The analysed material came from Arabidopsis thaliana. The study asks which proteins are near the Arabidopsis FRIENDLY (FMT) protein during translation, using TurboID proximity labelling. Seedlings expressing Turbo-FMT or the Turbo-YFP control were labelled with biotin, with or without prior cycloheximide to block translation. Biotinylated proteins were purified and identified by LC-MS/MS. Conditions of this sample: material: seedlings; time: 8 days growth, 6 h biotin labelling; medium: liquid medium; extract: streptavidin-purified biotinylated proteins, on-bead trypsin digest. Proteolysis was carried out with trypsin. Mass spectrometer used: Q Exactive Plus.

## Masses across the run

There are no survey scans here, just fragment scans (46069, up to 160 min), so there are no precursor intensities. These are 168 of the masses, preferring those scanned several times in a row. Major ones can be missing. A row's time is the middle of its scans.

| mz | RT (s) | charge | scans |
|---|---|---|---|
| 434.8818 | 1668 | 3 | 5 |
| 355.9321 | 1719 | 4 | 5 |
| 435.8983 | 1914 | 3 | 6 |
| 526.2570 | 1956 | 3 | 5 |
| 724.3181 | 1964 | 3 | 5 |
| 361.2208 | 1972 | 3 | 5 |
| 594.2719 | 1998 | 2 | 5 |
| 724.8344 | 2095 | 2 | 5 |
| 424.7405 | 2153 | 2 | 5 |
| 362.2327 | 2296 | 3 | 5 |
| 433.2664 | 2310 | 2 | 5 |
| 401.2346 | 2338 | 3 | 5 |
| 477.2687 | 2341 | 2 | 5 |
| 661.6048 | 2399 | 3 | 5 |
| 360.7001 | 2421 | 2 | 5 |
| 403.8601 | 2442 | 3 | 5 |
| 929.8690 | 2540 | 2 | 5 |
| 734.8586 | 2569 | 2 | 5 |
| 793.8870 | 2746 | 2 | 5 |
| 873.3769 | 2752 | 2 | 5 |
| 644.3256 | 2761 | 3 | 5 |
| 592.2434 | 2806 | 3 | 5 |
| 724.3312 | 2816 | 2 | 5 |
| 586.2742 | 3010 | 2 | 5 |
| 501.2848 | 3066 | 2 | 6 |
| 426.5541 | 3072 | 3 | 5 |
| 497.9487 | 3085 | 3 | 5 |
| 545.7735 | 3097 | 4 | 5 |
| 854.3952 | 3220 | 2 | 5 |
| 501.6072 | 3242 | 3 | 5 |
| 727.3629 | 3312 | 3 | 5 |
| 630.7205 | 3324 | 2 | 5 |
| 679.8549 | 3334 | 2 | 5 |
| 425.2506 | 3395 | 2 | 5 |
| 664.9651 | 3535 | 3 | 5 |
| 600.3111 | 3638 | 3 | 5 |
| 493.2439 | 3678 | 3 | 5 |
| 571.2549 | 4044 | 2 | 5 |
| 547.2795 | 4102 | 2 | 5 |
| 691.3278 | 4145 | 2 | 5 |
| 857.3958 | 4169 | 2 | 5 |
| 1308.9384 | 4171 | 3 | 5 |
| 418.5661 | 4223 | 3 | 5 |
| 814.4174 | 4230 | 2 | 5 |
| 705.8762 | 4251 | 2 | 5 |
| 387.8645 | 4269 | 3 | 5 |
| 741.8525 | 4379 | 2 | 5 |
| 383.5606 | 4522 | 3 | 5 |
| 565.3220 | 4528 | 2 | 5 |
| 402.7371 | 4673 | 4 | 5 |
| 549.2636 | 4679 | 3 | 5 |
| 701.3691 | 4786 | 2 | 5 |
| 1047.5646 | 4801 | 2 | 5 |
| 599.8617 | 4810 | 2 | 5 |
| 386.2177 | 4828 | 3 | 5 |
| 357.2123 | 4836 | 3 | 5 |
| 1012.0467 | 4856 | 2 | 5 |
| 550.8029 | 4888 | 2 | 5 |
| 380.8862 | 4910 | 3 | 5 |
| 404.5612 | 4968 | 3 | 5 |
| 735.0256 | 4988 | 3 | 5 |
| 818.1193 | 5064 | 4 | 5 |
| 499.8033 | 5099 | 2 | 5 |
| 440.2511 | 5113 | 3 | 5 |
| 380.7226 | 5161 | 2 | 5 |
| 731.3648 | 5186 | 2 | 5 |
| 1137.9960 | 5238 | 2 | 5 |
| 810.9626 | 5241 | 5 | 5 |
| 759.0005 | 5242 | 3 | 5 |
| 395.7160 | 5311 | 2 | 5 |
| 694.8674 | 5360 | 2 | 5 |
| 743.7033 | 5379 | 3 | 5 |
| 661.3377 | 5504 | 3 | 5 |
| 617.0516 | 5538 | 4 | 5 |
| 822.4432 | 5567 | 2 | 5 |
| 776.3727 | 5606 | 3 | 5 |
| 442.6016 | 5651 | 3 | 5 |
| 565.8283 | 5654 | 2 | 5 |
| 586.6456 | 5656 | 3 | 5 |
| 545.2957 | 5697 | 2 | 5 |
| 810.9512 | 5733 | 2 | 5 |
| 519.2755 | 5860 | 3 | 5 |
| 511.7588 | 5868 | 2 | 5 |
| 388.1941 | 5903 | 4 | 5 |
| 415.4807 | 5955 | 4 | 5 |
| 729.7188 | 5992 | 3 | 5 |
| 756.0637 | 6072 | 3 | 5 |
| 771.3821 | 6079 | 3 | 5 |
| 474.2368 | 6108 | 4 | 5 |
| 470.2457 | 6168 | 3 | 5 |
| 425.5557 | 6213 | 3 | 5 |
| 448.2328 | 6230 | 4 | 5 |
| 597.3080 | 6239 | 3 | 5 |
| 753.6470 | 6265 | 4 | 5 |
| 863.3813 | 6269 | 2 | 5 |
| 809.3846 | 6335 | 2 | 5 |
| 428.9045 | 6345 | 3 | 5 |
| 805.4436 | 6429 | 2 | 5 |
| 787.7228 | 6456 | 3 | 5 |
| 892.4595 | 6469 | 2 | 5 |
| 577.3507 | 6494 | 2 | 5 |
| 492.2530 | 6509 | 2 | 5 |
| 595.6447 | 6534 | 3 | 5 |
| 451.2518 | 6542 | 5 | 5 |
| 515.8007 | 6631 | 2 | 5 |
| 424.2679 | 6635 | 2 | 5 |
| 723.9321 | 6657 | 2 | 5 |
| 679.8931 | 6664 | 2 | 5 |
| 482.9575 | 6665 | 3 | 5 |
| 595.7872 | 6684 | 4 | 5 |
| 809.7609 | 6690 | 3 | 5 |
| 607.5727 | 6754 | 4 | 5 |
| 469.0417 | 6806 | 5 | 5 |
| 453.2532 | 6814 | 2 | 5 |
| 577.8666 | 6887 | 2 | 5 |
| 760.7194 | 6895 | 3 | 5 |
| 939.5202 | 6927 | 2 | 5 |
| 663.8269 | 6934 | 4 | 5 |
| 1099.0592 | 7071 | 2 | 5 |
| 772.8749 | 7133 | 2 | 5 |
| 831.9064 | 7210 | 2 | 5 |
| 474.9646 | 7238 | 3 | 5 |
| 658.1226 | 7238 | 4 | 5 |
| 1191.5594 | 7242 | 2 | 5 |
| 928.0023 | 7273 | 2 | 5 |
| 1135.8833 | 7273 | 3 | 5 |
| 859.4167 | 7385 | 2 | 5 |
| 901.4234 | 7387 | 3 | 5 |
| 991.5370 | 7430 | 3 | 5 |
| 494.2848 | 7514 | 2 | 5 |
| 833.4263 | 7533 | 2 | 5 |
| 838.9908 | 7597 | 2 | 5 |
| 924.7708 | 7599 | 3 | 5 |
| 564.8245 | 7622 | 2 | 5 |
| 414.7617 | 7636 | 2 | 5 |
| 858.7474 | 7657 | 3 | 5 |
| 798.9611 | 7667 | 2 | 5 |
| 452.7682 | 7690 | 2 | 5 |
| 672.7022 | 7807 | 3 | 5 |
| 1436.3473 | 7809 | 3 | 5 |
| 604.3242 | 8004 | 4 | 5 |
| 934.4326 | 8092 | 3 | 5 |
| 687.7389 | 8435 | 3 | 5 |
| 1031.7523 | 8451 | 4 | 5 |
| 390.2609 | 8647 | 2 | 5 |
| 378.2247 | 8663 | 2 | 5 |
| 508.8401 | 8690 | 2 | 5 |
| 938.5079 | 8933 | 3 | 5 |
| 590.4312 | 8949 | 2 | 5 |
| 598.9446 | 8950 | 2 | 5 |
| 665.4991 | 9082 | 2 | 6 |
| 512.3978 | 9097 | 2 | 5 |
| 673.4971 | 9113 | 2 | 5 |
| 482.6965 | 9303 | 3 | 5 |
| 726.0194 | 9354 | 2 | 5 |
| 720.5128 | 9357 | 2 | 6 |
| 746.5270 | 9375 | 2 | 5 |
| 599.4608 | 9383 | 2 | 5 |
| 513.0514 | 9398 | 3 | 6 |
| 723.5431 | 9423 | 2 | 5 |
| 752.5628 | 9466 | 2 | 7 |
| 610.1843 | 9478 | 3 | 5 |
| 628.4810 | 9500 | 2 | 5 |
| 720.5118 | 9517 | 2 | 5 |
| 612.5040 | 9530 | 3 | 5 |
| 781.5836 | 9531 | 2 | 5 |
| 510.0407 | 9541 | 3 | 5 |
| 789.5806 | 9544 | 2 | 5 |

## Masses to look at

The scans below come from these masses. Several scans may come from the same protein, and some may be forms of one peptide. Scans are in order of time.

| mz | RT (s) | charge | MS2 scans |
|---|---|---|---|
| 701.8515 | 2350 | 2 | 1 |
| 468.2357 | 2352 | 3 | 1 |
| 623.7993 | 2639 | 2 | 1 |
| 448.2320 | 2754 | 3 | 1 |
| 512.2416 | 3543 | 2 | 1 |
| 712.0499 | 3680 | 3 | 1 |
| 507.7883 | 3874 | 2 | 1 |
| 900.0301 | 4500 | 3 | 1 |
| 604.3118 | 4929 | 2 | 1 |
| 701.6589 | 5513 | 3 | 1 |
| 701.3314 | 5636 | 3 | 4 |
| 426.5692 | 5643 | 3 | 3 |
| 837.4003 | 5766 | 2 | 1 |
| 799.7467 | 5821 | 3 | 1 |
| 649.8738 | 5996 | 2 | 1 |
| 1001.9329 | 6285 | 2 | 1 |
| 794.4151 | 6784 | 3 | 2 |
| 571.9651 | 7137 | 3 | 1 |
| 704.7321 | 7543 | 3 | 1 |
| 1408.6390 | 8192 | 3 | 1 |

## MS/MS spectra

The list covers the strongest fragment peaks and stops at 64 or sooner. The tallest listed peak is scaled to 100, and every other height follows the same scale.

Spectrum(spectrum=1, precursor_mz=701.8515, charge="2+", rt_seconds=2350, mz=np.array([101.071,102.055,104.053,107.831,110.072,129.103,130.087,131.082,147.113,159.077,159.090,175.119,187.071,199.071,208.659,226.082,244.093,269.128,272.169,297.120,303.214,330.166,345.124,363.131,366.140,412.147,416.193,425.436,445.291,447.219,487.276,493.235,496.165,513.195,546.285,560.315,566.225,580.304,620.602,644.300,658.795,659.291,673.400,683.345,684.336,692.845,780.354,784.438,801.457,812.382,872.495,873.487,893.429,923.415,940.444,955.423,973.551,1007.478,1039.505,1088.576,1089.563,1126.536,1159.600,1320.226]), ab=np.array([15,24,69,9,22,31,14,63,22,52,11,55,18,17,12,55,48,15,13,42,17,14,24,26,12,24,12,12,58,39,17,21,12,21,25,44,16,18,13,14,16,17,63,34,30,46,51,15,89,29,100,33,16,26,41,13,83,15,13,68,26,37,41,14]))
Top hit: ENADTAQLDAAKR
Assignment confidence: firm
Matched peaks:
imm Q 101.071
a1 102.055
internal AD-CO 159.077
y1 175.119
internal AD 187.071
b2-H2O 226.082
b2 244.093
b3-H2O 297.120
y2 303.214
b4-H2O 412.147
y4 445.291
y9 2+ 487.276
b5-H2O 513.195
y5 560.315
y11 2+ 580.304
y6 673.400
parent-H2O 2+ 692.845
y7-NH3 784.438
y7 801.457
y8 872.495
y9 973.551
y10 1088.576
y11 1159.600

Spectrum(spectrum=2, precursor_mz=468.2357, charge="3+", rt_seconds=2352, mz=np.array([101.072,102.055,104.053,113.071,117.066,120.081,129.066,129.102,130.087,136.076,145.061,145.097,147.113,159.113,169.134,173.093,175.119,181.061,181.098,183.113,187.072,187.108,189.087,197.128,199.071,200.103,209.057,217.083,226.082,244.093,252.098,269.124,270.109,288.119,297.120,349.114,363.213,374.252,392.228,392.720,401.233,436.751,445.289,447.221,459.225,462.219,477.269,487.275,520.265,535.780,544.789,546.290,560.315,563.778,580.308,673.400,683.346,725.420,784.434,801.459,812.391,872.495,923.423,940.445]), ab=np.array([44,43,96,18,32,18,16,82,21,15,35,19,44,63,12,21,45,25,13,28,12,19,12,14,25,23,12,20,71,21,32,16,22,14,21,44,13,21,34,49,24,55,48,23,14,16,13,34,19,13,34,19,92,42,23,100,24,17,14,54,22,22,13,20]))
Same neutral mass as scan 1, at another charge and at about the same time. Recurring here: scan 1's y1, y4, y5, y6, y7, y8, y9 2+ and y11 2+.
Top hit: ENADTAQLDAAKR
Assignment confidence: firm
Matched peaks:
imm Q 101.072
a1 102.055
internal TA-CO 145.097
internal TA 173.093
y1 175.119
internal AD 187.072
internal DT-CO 189.087
internal DT-H2O 199.071
internal AQ 200.103
internal DT 217.083
b2-H2O 226.082
b2 244.093
internal ADT-H2O 270.109
internal ADT 288.119
b3-H2O 297.120
y3 374.252
y7-H2O 2+ 392.228
y7-NH3 2+ 392.720
y7 2+ 401.233
y8 2+ 436.751
y4 445.289
y9 2+ 487.275
y10-H2O 2+ 535.780
y10 2+ 544.789
y5 560.315
y11 2+ 580.308
y6 673.400
y7-NH3 784.434
y7 801.459
y8 872.495
Another precursor seems to contribute: SGMSVQEHVGNEK (3+, m/z 467.89): b2 145.061, y1 147.113, y4 447.221, y5 546.290, y6 683.346, y7 812.391, y8 940.445

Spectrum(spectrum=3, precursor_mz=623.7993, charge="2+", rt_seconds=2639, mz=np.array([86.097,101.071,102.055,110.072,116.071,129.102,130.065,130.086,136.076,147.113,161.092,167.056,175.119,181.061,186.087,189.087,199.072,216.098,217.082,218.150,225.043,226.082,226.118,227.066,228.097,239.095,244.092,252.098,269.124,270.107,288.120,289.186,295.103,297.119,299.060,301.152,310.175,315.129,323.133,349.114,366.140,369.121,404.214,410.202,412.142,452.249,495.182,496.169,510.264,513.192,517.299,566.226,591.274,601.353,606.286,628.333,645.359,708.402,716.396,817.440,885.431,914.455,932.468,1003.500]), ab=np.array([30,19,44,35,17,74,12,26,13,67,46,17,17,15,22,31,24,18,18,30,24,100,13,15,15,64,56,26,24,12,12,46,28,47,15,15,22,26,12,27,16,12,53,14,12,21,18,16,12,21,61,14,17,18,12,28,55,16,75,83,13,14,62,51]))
Against scan 2, this peptide measures about 156.10 Da lighter. The peaks in common include scan 2's b2. Shifted by that mass: that scan's y3 to 218.150 (y2 here), y4 to 289.186 (y3 here), y5 to 404.214 (y4 here), y6 to 517.299 (y5 here), y7 to 645.359 (y6 here).
Top hit: ENADTAQLDAAK
Assignment confidence: firm
Matched peaks:
imm L/I 86.097
imm Q 101.071
a1 102.055
y1-H2O 129.102
y1-NH3 130.086
y1 147.113
internal NA 186.087
internal DT-CO 189.087
internal DT-H2O 199.072
a2 216.098
internal DT 217.082
y2 218.150
b2-H2O 226.082
b2-NH3 227.066
b2 244.092
internal ADT-H2O 270.107
internal ADT 288.120
y3 289.186
b3-H2O 297.119
internal TAQ 301.152
b3 315.129
y4 404.214
b4-H2O 412.142
b5-H2O 513.192
y5 517.299
y6-NH3 628.333
y6 645.359
y7 716.396
y8 817.440
y9-H2O 914.455
y9 932.468
y10 1003.500

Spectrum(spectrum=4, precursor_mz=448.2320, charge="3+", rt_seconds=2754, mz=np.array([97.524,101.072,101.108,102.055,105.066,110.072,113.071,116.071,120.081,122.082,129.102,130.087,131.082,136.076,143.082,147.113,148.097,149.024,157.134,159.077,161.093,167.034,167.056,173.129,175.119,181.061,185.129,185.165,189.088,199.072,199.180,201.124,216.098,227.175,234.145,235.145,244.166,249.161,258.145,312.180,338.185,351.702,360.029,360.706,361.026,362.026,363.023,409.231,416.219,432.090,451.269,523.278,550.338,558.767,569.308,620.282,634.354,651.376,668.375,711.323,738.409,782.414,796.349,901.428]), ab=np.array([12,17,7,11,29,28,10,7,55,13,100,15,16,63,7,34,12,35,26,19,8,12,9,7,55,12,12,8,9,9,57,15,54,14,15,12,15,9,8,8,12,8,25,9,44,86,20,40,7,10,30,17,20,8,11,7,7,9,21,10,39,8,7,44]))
Top hit: LLSQYSQNPHR
Assignment confidence: firm
Matched peaks:
imm Q 101.072
imm H 110.072
imm Y 136.076
y1 175.119
a2 199.180
b2 227.175
y2 312.180
y3 409.231
y4 523.278
y9 2+ 558.767
y7 901.428

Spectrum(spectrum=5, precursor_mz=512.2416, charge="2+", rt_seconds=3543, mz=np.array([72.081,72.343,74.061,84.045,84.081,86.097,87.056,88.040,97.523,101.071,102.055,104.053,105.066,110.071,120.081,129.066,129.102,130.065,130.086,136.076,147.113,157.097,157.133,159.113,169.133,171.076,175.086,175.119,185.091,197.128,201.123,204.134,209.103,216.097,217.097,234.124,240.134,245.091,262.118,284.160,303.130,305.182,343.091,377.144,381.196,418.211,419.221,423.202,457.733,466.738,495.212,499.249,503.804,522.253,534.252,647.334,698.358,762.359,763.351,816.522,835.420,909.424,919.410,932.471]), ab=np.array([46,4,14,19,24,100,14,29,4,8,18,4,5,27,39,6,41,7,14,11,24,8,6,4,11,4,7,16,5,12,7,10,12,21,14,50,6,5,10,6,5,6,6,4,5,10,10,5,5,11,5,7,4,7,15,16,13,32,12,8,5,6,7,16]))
Top hit: NFDLDNTGK
Assignment confidence: firm
Matched peaks:
imm T 74.061
imm K-NH3 84.081
imm L/I 86.097
a1 87.056
imm D 88.040
imm F 120.081
y1-H2O 129.102
y1-NH3 130.086
y1 147.113
y2 204.134
a2 234.124
b2-NH3 245.091
b2 262.118
y3 305.182
b3 377.144
y4 419.221
y5 534.252
y6 647.334
y7 762.359
y8 909.424
Another precursor seems to contribute: TNSPVISQGVEPHGTHVER (4+, m/z 511.76): y1 175.119, b2 216.097, b3 303.130, b5 499.249, y6 698.358, y7 835.420, y8 932.471

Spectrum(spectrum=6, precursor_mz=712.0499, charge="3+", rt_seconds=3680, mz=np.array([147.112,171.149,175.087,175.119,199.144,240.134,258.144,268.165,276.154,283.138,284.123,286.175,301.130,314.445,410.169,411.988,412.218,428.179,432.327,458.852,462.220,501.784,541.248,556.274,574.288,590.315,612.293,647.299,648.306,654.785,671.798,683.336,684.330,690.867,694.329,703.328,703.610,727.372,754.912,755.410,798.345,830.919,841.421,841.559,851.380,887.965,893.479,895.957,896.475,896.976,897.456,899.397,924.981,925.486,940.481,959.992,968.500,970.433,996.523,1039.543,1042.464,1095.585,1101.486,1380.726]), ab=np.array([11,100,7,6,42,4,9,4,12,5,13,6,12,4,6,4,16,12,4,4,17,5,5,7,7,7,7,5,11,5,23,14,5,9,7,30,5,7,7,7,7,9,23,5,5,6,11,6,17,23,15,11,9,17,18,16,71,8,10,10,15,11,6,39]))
Top hit: VVSGPGEKPMIVVNHKGEEK
Assignment confidence: firm
Matched peaks:
y1 147.112
a2 171.149
b2 199.144
y2-H2O 258.144
b3-H2O 268.165
y2 276.154
internal PGE 284.123
b3 286.175
internal PGEK 412.218
y4 462.220
y5 590.315
y12 2+ 690.867
y6 727.372
y13 2+ 754.912
y13 2+ M+1 755.410
y7 841.421
y16-NH3 2+ 887.965
y16 2+ 896.475
y16 2+ M+1 896.976
y17 2+ 924.981
y17 2+ M+1 925.486
y8 940.481
y18-NH3 2+ 959.992
y18 2+ 968.500
y9 1039.543
b11 1095.585
y12 1380.726

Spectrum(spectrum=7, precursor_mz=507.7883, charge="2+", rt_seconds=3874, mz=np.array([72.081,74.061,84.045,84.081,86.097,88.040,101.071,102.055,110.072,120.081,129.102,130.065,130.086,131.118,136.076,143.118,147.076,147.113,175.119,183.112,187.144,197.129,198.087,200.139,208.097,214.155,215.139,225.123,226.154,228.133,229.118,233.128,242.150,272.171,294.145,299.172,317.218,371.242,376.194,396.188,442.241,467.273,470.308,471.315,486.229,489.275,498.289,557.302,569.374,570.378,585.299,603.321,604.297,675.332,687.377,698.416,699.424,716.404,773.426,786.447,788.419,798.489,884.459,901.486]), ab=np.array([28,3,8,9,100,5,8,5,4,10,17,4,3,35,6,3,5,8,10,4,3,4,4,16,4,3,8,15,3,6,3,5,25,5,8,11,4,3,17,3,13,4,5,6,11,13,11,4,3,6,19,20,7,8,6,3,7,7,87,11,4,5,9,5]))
Top hit: LQGLNISNR
Assignment confidence: firm
Matched peaks:
imm Q-NH3 84.045
imm L/I 86.097
imm Q 101.071
y1 175.119
internal LN-CO 200.139
a2 214.155
b2-NH3 225.123
internal LN 228.133
b2 242.150
b3 299.172
y3 376.194
y8-H2O 2+ 442.241
y4 489.275
y5 603.321
y6 716.404
y7 773.426
y8-NH3 884.459
y8 901.486

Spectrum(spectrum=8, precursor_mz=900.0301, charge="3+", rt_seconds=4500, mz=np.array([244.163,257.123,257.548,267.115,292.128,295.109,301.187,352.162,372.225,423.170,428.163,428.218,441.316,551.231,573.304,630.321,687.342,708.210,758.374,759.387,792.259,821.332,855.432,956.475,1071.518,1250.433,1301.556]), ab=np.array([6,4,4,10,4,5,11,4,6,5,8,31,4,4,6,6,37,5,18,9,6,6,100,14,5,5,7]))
Top hit: MYQGAGPDM(ox)GGAGGMDDDTPAGGSGGAGPK
Assignment confidence: tentative
Not ruled out: MYQGAGPDMGGAGGM(ox)DDDTPAGGSGGAGPK (tentative)
Positional isomers that this scan does not fully resolve.
Matched peaks (best match):
y2 244.163
internal QGA 257.123
a2 267.115
internal YQ 292.128
b2 295.109
y3 301.187
y4 372.225
b3 423.170
y11 2+ 428.218
b5 551.231
y7 573.304
y8 630.321
y9 687.342
y10 758.374
y11 855.432
y12 956.475
y13 1071.518
y15 1301.556

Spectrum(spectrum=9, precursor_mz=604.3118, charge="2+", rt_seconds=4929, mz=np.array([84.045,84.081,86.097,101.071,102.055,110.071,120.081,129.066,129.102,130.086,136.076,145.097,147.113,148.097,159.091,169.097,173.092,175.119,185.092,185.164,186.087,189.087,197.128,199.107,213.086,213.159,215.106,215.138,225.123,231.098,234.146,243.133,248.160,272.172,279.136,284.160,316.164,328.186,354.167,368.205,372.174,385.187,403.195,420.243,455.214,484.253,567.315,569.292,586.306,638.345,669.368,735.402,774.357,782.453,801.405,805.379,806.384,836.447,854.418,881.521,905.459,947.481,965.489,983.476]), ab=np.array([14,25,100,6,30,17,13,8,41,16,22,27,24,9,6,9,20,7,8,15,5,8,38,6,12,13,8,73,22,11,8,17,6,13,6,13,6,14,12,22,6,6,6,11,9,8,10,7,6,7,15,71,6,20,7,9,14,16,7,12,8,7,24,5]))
Top hit: EIETPAFSVSK
Assignment confidence: firm
Matched peaks:
imm E-H2O 84.045
imm K-NH3 84.081
imm L/I 86.097
a1 102.055
imm F 120.081
y1-H2O 129.102
y1-NH3 130.086
y1 147.113
internal PA 169.097
internal TP 199.107
internal ET-H2O 213.086
a2 215.138
b2-H2O 225.123
internal ET 231.098
y2 234.146
b2 243.133
y5 2+ 284.160
internal PAF 316.164
b3-H2O 354.167
y7 2+ 368.205
b3 372.174
internal PAFS 403.195
y4 420.243
b4-H2O 455.214
y5 567.315
y6 638.345
y7 735.402
y8 836.447
y9-H2O 947.481
y9 965.489

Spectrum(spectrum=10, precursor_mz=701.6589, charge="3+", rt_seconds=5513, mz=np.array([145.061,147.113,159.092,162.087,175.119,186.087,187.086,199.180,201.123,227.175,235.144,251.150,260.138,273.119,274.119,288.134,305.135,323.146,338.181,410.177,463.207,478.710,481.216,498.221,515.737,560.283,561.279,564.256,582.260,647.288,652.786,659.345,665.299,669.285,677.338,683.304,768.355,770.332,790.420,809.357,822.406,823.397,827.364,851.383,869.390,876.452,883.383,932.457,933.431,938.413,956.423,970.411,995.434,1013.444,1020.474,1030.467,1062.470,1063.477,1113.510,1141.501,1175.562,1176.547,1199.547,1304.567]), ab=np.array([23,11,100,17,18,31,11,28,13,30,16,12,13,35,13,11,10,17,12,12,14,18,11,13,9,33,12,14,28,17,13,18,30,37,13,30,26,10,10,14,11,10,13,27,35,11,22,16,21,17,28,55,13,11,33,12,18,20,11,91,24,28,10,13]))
Top hit: HLPQSNLN(deam)DISDVSDEYR
Assignment confidence: firm
Matched peaks:
y1 175.119
b2 251.150
y2 338.181
y5 669.285
b6 677.338
y6 768.355
b7 790.420
y15-H2O 2+ 869.390
y7 883.383
b17-NH3 2+ 956.423
y8 970.411
b9 1020.474

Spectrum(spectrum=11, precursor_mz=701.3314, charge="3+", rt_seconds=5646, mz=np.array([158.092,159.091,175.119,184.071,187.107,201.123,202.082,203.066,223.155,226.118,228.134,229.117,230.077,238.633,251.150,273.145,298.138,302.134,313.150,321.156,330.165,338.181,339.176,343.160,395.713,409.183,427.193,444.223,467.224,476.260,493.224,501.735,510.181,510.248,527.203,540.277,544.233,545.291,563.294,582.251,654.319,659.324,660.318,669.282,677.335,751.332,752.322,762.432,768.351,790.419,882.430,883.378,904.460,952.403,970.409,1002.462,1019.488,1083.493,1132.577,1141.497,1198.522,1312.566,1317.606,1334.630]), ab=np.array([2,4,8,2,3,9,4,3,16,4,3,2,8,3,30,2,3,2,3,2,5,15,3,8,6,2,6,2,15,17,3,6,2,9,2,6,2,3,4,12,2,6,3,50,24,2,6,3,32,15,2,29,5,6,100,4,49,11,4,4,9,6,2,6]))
Compared with scan 10, this peptide measures about 0.98 Da lighter. The peaks in common include scan 10's b6, b7, y1, y2, y5, y6, y7 and y8. Moved by the same mass: that scan's b9 to 1019.488.
Top hit: HLPQSNLNDISDVSDEYR
Assignment confidence: firm
Matched peaks:
y1-NH3 158.092
y1 175.119
internal SN-H2O 184.071
internal VS 187.107
internal IS 201.123
internal SN 202.082
internal SD 203.066
a2 223.155
internal PQ 226.118
internal NL 228.134
internal DI 229.117
internal ND 230.077
b4 2+ 238.633
b2 251.150
b5-H2O 2+ 273.145
internal SDV 302.134
internal PQS 313.150
y2-NH3 321.156
b6-H2O 2+ 330.165
y2 338.181
internal LND 343.160
b7 2+ 395.713
internal PQSN 427.193
b8-NH3 2+ 444.223
y3 467.224
b4 476.260
b9-NH3 2+ 501.735
b9 2+ 510.248
internal PQSNL 540.277
b5 563.294
y4 582.251
internal PQSNLN 654.319
b6-H2O 659.324
y5 669.282
b6 677.335
y6 768.351
b7 790.419
y7 883.378
b8 904.460
y8-H2O 952.403
y8 970.409
b9-NH3 1002.462
b9 1019.488
y9 1083.493
b10 1132.577
y10 1198.522
y11 1312.566
b12-NH3 1317.606
b12 1334.630

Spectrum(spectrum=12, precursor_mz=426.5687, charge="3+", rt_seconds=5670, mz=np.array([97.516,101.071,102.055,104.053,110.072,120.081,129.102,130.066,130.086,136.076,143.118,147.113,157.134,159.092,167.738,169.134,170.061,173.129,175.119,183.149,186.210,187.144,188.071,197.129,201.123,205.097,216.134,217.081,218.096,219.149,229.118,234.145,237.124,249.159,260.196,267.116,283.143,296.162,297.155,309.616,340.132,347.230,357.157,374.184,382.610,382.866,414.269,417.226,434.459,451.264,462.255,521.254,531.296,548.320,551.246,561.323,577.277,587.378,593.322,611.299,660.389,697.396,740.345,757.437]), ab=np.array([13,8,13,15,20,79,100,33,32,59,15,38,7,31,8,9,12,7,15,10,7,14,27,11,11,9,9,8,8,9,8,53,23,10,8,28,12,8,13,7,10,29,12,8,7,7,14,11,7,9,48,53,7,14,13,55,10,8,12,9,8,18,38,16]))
Top hit: NMKFPVVDLSK
Assignment confidence: firm
Matched peaks:
imm M 104.053
imm F 120.081
y1-H2O 129.102
y1-NH3 130.086
y1 147.113
y2-H2O 216.134
a2 218.096
y2 234.145
y3 347.230
b3-NH3 357.157
b3 374.184
y4 462.255
b4 521.254
y5 561.323
y6 660.389
y7 757.437

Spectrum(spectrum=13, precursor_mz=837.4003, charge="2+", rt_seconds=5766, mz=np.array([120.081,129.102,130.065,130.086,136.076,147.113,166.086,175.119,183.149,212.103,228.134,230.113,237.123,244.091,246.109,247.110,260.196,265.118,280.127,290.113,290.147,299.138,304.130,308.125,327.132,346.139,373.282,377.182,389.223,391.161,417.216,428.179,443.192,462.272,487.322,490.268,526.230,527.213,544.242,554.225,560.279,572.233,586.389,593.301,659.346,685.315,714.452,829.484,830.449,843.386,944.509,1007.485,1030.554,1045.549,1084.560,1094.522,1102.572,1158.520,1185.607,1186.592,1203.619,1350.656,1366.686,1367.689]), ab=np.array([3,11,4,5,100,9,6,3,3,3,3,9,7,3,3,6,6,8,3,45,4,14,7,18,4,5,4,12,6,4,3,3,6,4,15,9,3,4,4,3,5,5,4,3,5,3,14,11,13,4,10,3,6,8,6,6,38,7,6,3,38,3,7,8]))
Top hit: GSYYTGTDDGAVNLIK
Assignment confidence: good
Matched peaks:
y1-H2O 129.102
y1-NH3 130.086
imm Y 136.076
y1 147.113
internal NL 228.134
internal YT-CO 237.123
internal DGA 244.091
y2 260.196
internal YT 265.118
a3 280.127
b3-H2O 290.113
internal YY-CO 299.138
b3 308.125
internal YY 327.132
y3 373.282
internal YYT 428.179
y4 487.322
a5 544.242
b5-H2O 554.225
b5 572.233
y5 586.389
y12-H2O 2+ 593.301
y7 714.452
y8 829.484
y9 944.509
y10 1045.549
y11-H2O 1084.560
y11 1102.572
y12-H2O 1185.607
y12-NH3 1186.592
y12 1203.619
y13 1366.686
y13 M+1 1367.689

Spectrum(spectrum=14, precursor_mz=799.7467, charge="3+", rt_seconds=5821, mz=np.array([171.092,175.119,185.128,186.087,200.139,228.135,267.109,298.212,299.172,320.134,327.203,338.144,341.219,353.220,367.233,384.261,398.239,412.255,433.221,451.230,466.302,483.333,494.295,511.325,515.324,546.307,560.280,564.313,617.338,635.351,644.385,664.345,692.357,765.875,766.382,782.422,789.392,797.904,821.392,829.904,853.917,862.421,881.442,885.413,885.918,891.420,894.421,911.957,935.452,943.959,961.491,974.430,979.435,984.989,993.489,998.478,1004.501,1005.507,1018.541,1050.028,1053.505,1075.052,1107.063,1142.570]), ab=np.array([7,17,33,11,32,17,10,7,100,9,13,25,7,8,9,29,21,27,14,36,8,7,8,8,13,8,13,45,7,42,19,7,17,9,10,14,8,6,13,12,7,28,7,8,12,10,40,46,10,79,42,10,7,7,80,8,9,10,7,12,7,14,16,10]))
Top hit: IANIVVEQM(ox)GGPVENADEALRR
Assignment confidence: firm
Matched peaks:
y1 175.119
b2 185.128
internal AN 186.087
internal NI-CO 200.139
internal NI 228.135
b3 299.172
internal NIV 327.203
a4 384.261
internal ANIV 398.239
b4 412.255
a5 483.333
b5-NH3 494.295
b5 511.325
y5 644.385
y13 2+ 692.357
y14 2+ 765.875
y14 2+ M+1 766.382
y15-CH4SO 2+ 797.904
y15-NH3 2+ 821.392
y15 2+ 829.904
y16-CH4SO 2+ 862.421
y16-H2O 2+ 885.413
y16-NH3 2+ 885.918
y16 2+ 894.421
y17-CH4SO 2+ 911.957
y17-NH3 2+ 935.452
y17 2+ 943.959
y18-CH4SO 2+ 961.491
y18-NH3 2+ 984.989
y18 2+ 993.489
y19 2+ 1050.028
y20-CH4SO 2+ 1075.052
y20 2+ 1107.063
y21 2+ 1142.570

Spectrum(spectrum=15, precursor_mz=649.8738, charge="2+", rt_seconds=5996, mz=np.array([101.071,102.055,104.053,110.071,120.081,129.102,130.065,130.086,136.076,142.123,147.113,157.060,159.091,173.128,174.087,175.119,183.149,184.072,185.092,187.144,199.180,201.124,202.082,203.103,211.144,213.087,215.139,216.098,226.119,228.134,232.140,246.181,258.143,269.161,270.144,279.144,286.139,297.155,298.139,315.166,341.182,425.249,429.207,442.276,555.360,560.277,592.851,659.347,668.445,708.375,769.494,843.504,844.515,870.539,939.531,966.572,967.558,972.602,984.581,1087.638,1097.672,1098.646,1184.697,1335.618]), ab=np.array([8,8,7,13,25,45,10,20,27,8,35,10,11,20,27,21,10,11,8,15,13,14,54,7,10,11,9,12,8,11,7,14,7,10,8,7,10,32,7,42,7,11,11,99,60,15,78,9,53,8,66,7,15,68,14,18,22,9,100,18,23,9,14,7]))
Top hit: NSLNTTILPLGR
Assignment confidence: firm
Matched peaks:
internal SL-CO 173.128
a2 174.087
y1 175.119
internal LP-CO 183.149
b2-H2O 184.072
internal TT-H2O 185.092
internal TI-CO 187.144
internal SL 201.124
b2 202.082
internal TT 203.103
internal LP 211.144
internal TI 215.139
internal NT 216.098
internal LN 228.134
y2 232.140
b3-H2O 297.155
b3-NH3 298.139
b3 315.166
y4-NH3 425.249
b4 429.207
y4 442.276
y5 555.360
y11 2+ 592.851
y6 668.445
y7 769.494
y8 870.539
y9-H2O 966.572
y9-NH3 967.558
y9 984.581
y10 1097.672
y11 1184.697

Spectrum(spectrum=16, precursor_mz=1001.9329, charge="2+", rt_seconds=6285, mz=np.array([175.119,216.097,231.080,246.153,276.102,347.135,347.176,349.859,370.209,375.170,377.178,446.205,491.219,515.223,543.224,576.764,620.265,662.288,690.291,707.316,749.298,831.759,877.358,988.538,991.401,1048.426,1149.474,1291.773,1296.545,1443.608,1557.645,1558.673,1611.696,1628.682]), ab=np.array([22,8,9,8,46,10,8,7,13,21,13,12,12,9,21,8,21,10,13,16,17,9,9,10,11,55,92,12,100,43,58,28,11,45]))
Top hit: SGMVANFFTGNQEENSDR
Assignment confidence: firm
Matched peaks:
y1 175.119
b3 276.102
a4 347.176
b4 375.170
y3 377.178
b5 446.205
y4 491.219
b6-NH3 543.224
y5 620.265
b7-NH3 690.291
b7 707.316
y6 749.298
y7 877.358
y8 991.401
y9 1048.426
y10 1149.474
y11 1296.545
y12 1443.608
y13 1557.645
y14 1628.682

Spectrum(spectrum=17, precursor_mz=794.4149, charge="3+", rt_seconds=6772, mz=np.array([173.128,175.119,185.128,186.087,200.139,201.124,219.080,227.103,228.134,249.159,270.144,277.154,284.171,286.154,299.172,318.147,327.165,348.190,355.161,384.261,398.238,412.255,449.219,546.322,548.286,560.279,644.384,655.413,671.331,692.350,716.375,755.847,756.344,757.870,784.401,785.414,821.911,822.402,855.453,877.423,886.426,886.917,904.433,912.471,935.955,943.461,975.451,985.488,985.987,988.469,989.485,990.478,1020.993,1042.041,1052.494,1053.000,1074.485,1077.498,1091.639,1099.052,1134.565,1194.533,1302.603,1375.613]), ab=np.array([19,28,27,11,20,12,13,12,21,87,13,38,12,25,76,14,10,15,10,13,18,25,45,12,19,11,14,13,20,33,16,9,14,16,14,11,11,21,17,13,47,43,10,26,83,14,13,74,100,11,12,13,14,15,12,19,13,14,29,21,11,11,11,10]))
Relative to scan 14, the neutral mass is about 16.00 Da lighter. The peaks in common include that scan's b2, b3, b4, y1, y5 and y13 2+. Moved by the same mass, divided by the ion's charge: that scan's y14 2+ to 757.870, y15 2+ to 821.911, y16 2+ to 886.426, y17 2+ to 935.955, y18 2+ to 985.488.
Top hit: IANIVVEQMGGPVENADEALRR
Assignment confidence: firm
Matched peaks:
y1 175.119
b2 185.128
b3 299.172
a4 384.261
internal ANIV 398.238
b4 412.255
y5 644.384
y13 2+ 692.350
y14 2+ 757.870
y15 2+ 821.911
y16-H2O 2+ 877.423
y16 2+ 886.426
y17 2+ 935.955
y18 2+ 985.488
y18 2+ M+1 985.987
y19 2+ 1042.041
y20 2+ 1099.052
y21 2+ 1134.565

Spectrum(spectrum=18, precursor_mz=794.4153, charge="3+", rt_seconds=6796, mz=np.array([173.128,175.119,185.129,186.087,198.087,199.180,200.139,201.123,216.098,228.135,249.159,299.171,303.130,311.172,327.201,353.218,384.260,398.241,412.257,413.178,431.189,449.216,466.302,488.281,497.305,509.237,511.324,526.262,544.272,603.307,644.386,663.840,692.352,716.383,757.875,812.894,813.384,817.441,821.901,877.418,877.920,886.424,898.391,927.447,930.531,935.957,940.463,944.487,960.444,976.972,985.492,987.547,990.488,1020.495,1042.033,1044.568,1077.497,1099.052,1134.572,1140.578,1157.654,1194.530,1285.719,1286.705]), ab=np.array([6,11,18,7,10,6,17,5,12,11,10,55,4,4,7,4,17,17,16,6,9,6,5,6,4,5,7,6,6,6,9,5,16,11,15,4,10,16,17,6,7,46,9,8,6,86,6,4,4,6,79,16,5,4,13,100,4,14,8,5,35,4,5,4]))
Same precursor as scan 17 and at about the same time. Shared peaks include scan 17's y14 2+, y15 2+, y16 2+, y17 2+, y18 2+, y19 2+, y20 2+ and y21 2+.
Top hit: IANIVVEQMGGPVENADEALRR
Assignment confidence: firm
Matched peaks:
y1 175.119
b2 185.129
internal AN 186.087
internal NI-CO 200.139
internal NI 228.135
b3 299.171
internal GGPV 311.172
internal NIV 327.201
a4 384.260
internal ANIV 398.241
b4 412.257
b5 511.324
y5 644.386
y12 2+ 663.840
y13 2+ 692.352
y14 2+ 757.875
y15-H2O 2+ 812.894
y15-NH3 2+ 813.384
y15 2+ 821.901
y16-H2O 2+ 877.418
y16-H2O 2+ M+1 877.920
y16 2+ 886.424
y17 2+ 935.957
y8 944.487
y18-NH3 2+ 976.972
y18 2+ 985.492
y19 2+ 1042.033
y20 2+ 1099.052
y21 2+ 1134.572

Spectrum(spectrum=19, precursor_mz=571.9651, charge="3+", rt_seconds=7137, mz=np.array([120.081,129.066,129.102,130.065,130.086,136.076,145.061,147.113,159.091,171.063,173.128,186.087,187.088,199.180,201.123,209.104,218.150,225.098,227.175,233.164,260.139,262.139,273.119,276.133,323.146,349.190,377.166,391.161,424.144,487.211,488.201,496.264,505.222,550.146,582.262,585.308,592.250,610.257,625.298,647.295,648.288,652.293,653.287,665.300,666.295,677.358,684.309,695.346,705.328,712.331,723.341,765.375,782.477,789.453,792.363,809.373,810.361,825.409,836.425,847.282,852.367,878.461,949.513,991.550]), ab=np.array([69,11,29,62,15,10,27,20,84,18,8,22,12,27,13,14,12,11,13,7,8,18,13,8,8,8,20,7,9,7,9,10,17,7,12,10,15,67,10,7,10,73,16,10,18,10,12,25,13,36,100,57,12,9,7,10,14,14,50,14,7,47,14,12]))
Top hit: AHTDAGGIILLFQDDK
Assignment confidence: fair
Not ruled out: AHTDAGGLILLFQDDK (speculative)
Leucine and isoleucine cannot be told apart here.
Matched peaks (best match):
imm F 120.081
internal AG 129.066
y1-H2O 129.102
y1-NH3 130.086
y1 147.113
internal AGG 186.087
internal II-CO 199.180
b2 209.104
internal II 227.175
y2 262.139
internal FQ 276.133
y3 377.166
internal FQD 391.161
y4-H2O 487.211
y4-NH3 488.201
y4 505.222
a7 582.262
b7-H2O 592.250
b7 610.257
y5 652.293
a8 695.346
b8-H2O 705.328
b8 723.341
y6 765.375
b9 836.425
y7 878.461
b10 949.513
y8 991.550

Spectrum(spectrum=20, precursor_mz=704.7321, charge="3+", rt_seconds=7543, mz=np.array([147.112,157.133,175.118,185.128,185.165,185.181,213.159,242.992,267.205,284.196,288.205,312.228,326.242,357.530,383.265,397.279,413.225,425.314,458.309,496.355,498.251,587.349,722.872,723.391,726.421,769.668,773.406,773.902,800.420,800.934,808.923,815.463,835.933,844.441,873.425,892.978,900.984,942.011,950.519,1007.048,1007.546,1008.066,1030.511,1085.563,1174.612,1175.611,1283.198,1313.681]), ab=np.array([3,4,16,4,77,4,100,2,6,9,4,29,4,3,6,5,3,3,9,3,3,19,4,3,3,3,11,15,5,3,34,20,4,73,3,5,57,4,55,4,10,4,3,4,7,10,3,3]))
Top hit: VLVLAATNRPFDLDEAVIR
Assignment confidence: firm
Matched peaks:
internal LA-CO 157.133
y1 175.118
internal LA 185.128
a2 185.165
b2 213.159
internal VLA 284.196
y2 288.205
b3 312.228
internal LVL 326.242
internal LVLA 397.279
b4 425.314
y4 458.309
b5 496.355
y5 587.349
y12 2+ 722.872
y13 2+ 773.406
y13 2+ M+1 773.902
y14-NH3 2+ 800.420
y14 2+ 808.923
y7 815.463
y15-NH3 2+ 835.933
y15 2+ 844.441
y16 2+ 900.984
y17-NH3 2+ 942.011
y17 2+ 950.519
y18 2+ 1007.048
y10 1174.612
y10 M+1 1175.611
y11-NH3 1313.681

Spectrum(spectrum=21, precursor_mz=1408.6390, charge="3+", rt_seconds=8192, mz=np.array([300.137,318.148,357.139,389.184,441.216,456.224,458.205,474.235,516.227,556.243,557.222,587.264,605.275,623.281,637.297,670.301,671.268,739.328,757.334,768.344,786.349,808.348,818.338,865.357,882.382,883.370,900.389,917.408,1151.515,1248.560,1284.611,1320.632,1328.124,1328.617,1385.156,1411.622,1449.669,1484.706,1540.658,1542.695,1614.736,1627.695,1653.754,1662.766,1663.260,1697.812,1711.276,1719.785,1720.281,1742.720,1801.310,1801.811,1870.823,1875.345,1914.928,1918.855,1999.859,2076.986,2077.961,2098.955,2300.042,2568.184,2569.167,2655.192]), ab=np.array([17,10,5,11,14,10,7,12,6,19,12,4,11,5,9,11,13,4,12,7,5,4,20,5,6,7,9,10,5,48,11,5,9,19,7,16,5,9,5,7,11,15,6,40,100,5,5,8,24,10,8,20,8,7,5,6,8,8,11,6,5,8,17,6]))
Top hit: MSVASFYNPGSDAEISPATSLVEKDSEYPSFVFDDYMK
Assignment confidence: firm
Matched peaks:
b3-H2O 300.137
b3 318.148
internal PGSD 357.139
b4 389.184
y3 441.216
b5-H2O 458.205
y4 556.243
internal PGSDAE 557.222
b6-H2O 605.275
b6 623.281
y5 671.268
b7-H2O 768.344
b7 786.349
y6 818.338
b8-H2O 882.382
b8-NH3 883.370
b8 900.389
y7 917.408
y9 1151.515
y10 1248.560
y22 2+ 1284.611
y23 2+ 1328.124
y23 2+ M+1 1328.617
y11 1411.622
y26 2+ 1484.706
y12 1540.658
y13 1627.695
y30-H2O 2+ 1653.754
y30 2+ 1662.766
y30 2+ M+1 1663.260
y31-NH3 2+ 1711.276
y31 2+ 1719.785
y31 2+ M+1 1720.281
y14 1742.720
y32 2+ 1801.310
y32 2+ M+1 1801.811
y15 1870.823
y16 1999.859
y17 2098.955
y22 2568.184
y22 M+1 2569.167
y23 2655.192

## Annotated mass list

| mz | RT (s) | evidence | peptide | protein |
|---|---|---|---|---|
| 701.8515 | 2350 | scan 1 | ENADTAQLDAAKR | non-specific serine/threonine protein kinase (A0A7G2F6V9) |
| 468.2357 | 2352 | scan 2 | ENADTAQLDAAKR | non-specific serine/threonine protein kinase (A0A7G2F6V9) |
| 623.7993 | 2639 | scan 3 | ENADTAQLDAAK | non-specific serine/threonine protein kinase (A0A7G2F6V9) |
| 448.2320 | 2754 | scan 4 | LLSQYSQNPHR | AAA+ ATPase domain-containing protein (A0A178UYB6) |
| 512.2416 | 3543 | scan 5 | NFDLDNTGK | non-specific serine/threonine protein kinase (A0A7G2F6V9) |
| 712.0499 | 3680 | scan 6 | VVSGPGEKPMIVVNHKGEEK | HSP70-4 |
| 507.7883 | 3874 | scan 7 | LQGLNISNR | non-specific serine/threonine protein kinase (A0A7G2F6V9) |
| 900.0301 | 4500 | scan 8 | MYQGAGPDM(ox)GGAGGMDDDTPAGGSGGAGPK (site uncertain) | HSP70-4 |
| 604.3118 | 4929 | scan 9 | EIETPAFSVSK | non-specific serine/threonine protein kinase (A0A7G2F6V9) |
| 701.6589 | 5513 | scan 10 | HLPQSNLN(deam)DISDVSDEYR | ACO2 |
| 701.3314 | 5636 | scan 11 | HLPQSNLNDISDVSDEYR | ACO2 |
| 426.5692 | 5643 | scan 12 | NMKFPVVDLSK | ACO2 |
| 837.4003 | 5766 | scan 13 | GSYYTGTDDGAVNLIK | non-specific serine/threonine protein kinase (A0A7G2F6V9) |
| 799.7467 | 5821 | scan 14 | IANIVVEQM(ox)GGPVENADEALRR | non-specific serine/threonine protein kinase (A0A7G2F6V9) |
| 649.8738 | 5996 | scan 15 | NSLNTTILPLGR | non-specific serine/threonine protein kinase (A0A7G2F6V9) |
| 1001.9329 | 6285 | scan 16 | SGMVANFFTGNQEENSDR | non-specific serine/threonine protein kinase (A0A7G2F6V9) |
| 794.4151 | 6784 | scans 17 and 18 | IANIVVEQMGGPVENADEALRR | non-specific serine/threonine protein kinase (A0A7G2F6V9) |
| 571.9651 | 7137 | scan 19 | AHTDAGGIILLFQDDK (I or L uncertain) | ACO2 (or a close relative) |
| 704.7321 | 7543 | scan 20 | VLVLAATNRPFDLDEAVIR | AAA+ ATPase domain-containing protein (A0A178UYB6) |
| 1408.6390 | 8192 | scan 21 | MSVASFYNPGSDAEISPATSLVEKDSEYPSFVFDDYMK | ACO2 |

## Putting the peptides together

- Scans 1, 2, 3, 5, 7, 9, 13, 14, 15, 16, 17 and 18: 9 peptides of non-specific serine/threonine protein kinase (AT9943_LOCUS18925, A0A7G2F6V9). These scans cover residues 389-401, 516-537, 547-558, 587-602, 657-667, 673-690, 835-843 and 1141-1149 of its 1193 residues.
- Scans 4 and 20: 2 peptides of AAA+ ATPase domain-containing protein (At4g02480, A0A178UYB6). These scans cover residues 148-158 and 1104-1122 of its 1265 residues.
- Scans 6 and 8: 2 peptides of Heat shock 70 kDa protein 4 (HSP70-4, Q9LHA8). These scans cover residues 97-116 and 616-645 of its 650 residues.
- Scans 10, 11, 12, 19 and 21: 4 peptides of 1-aminocyclopropane-1-carboxylate oxidase 2 (ACO2, Q41931). These scans cover residues 4-14, 97-114, 179-194 and 248-285 of its 320 residues. 1 of the peptides could also come from a close relative.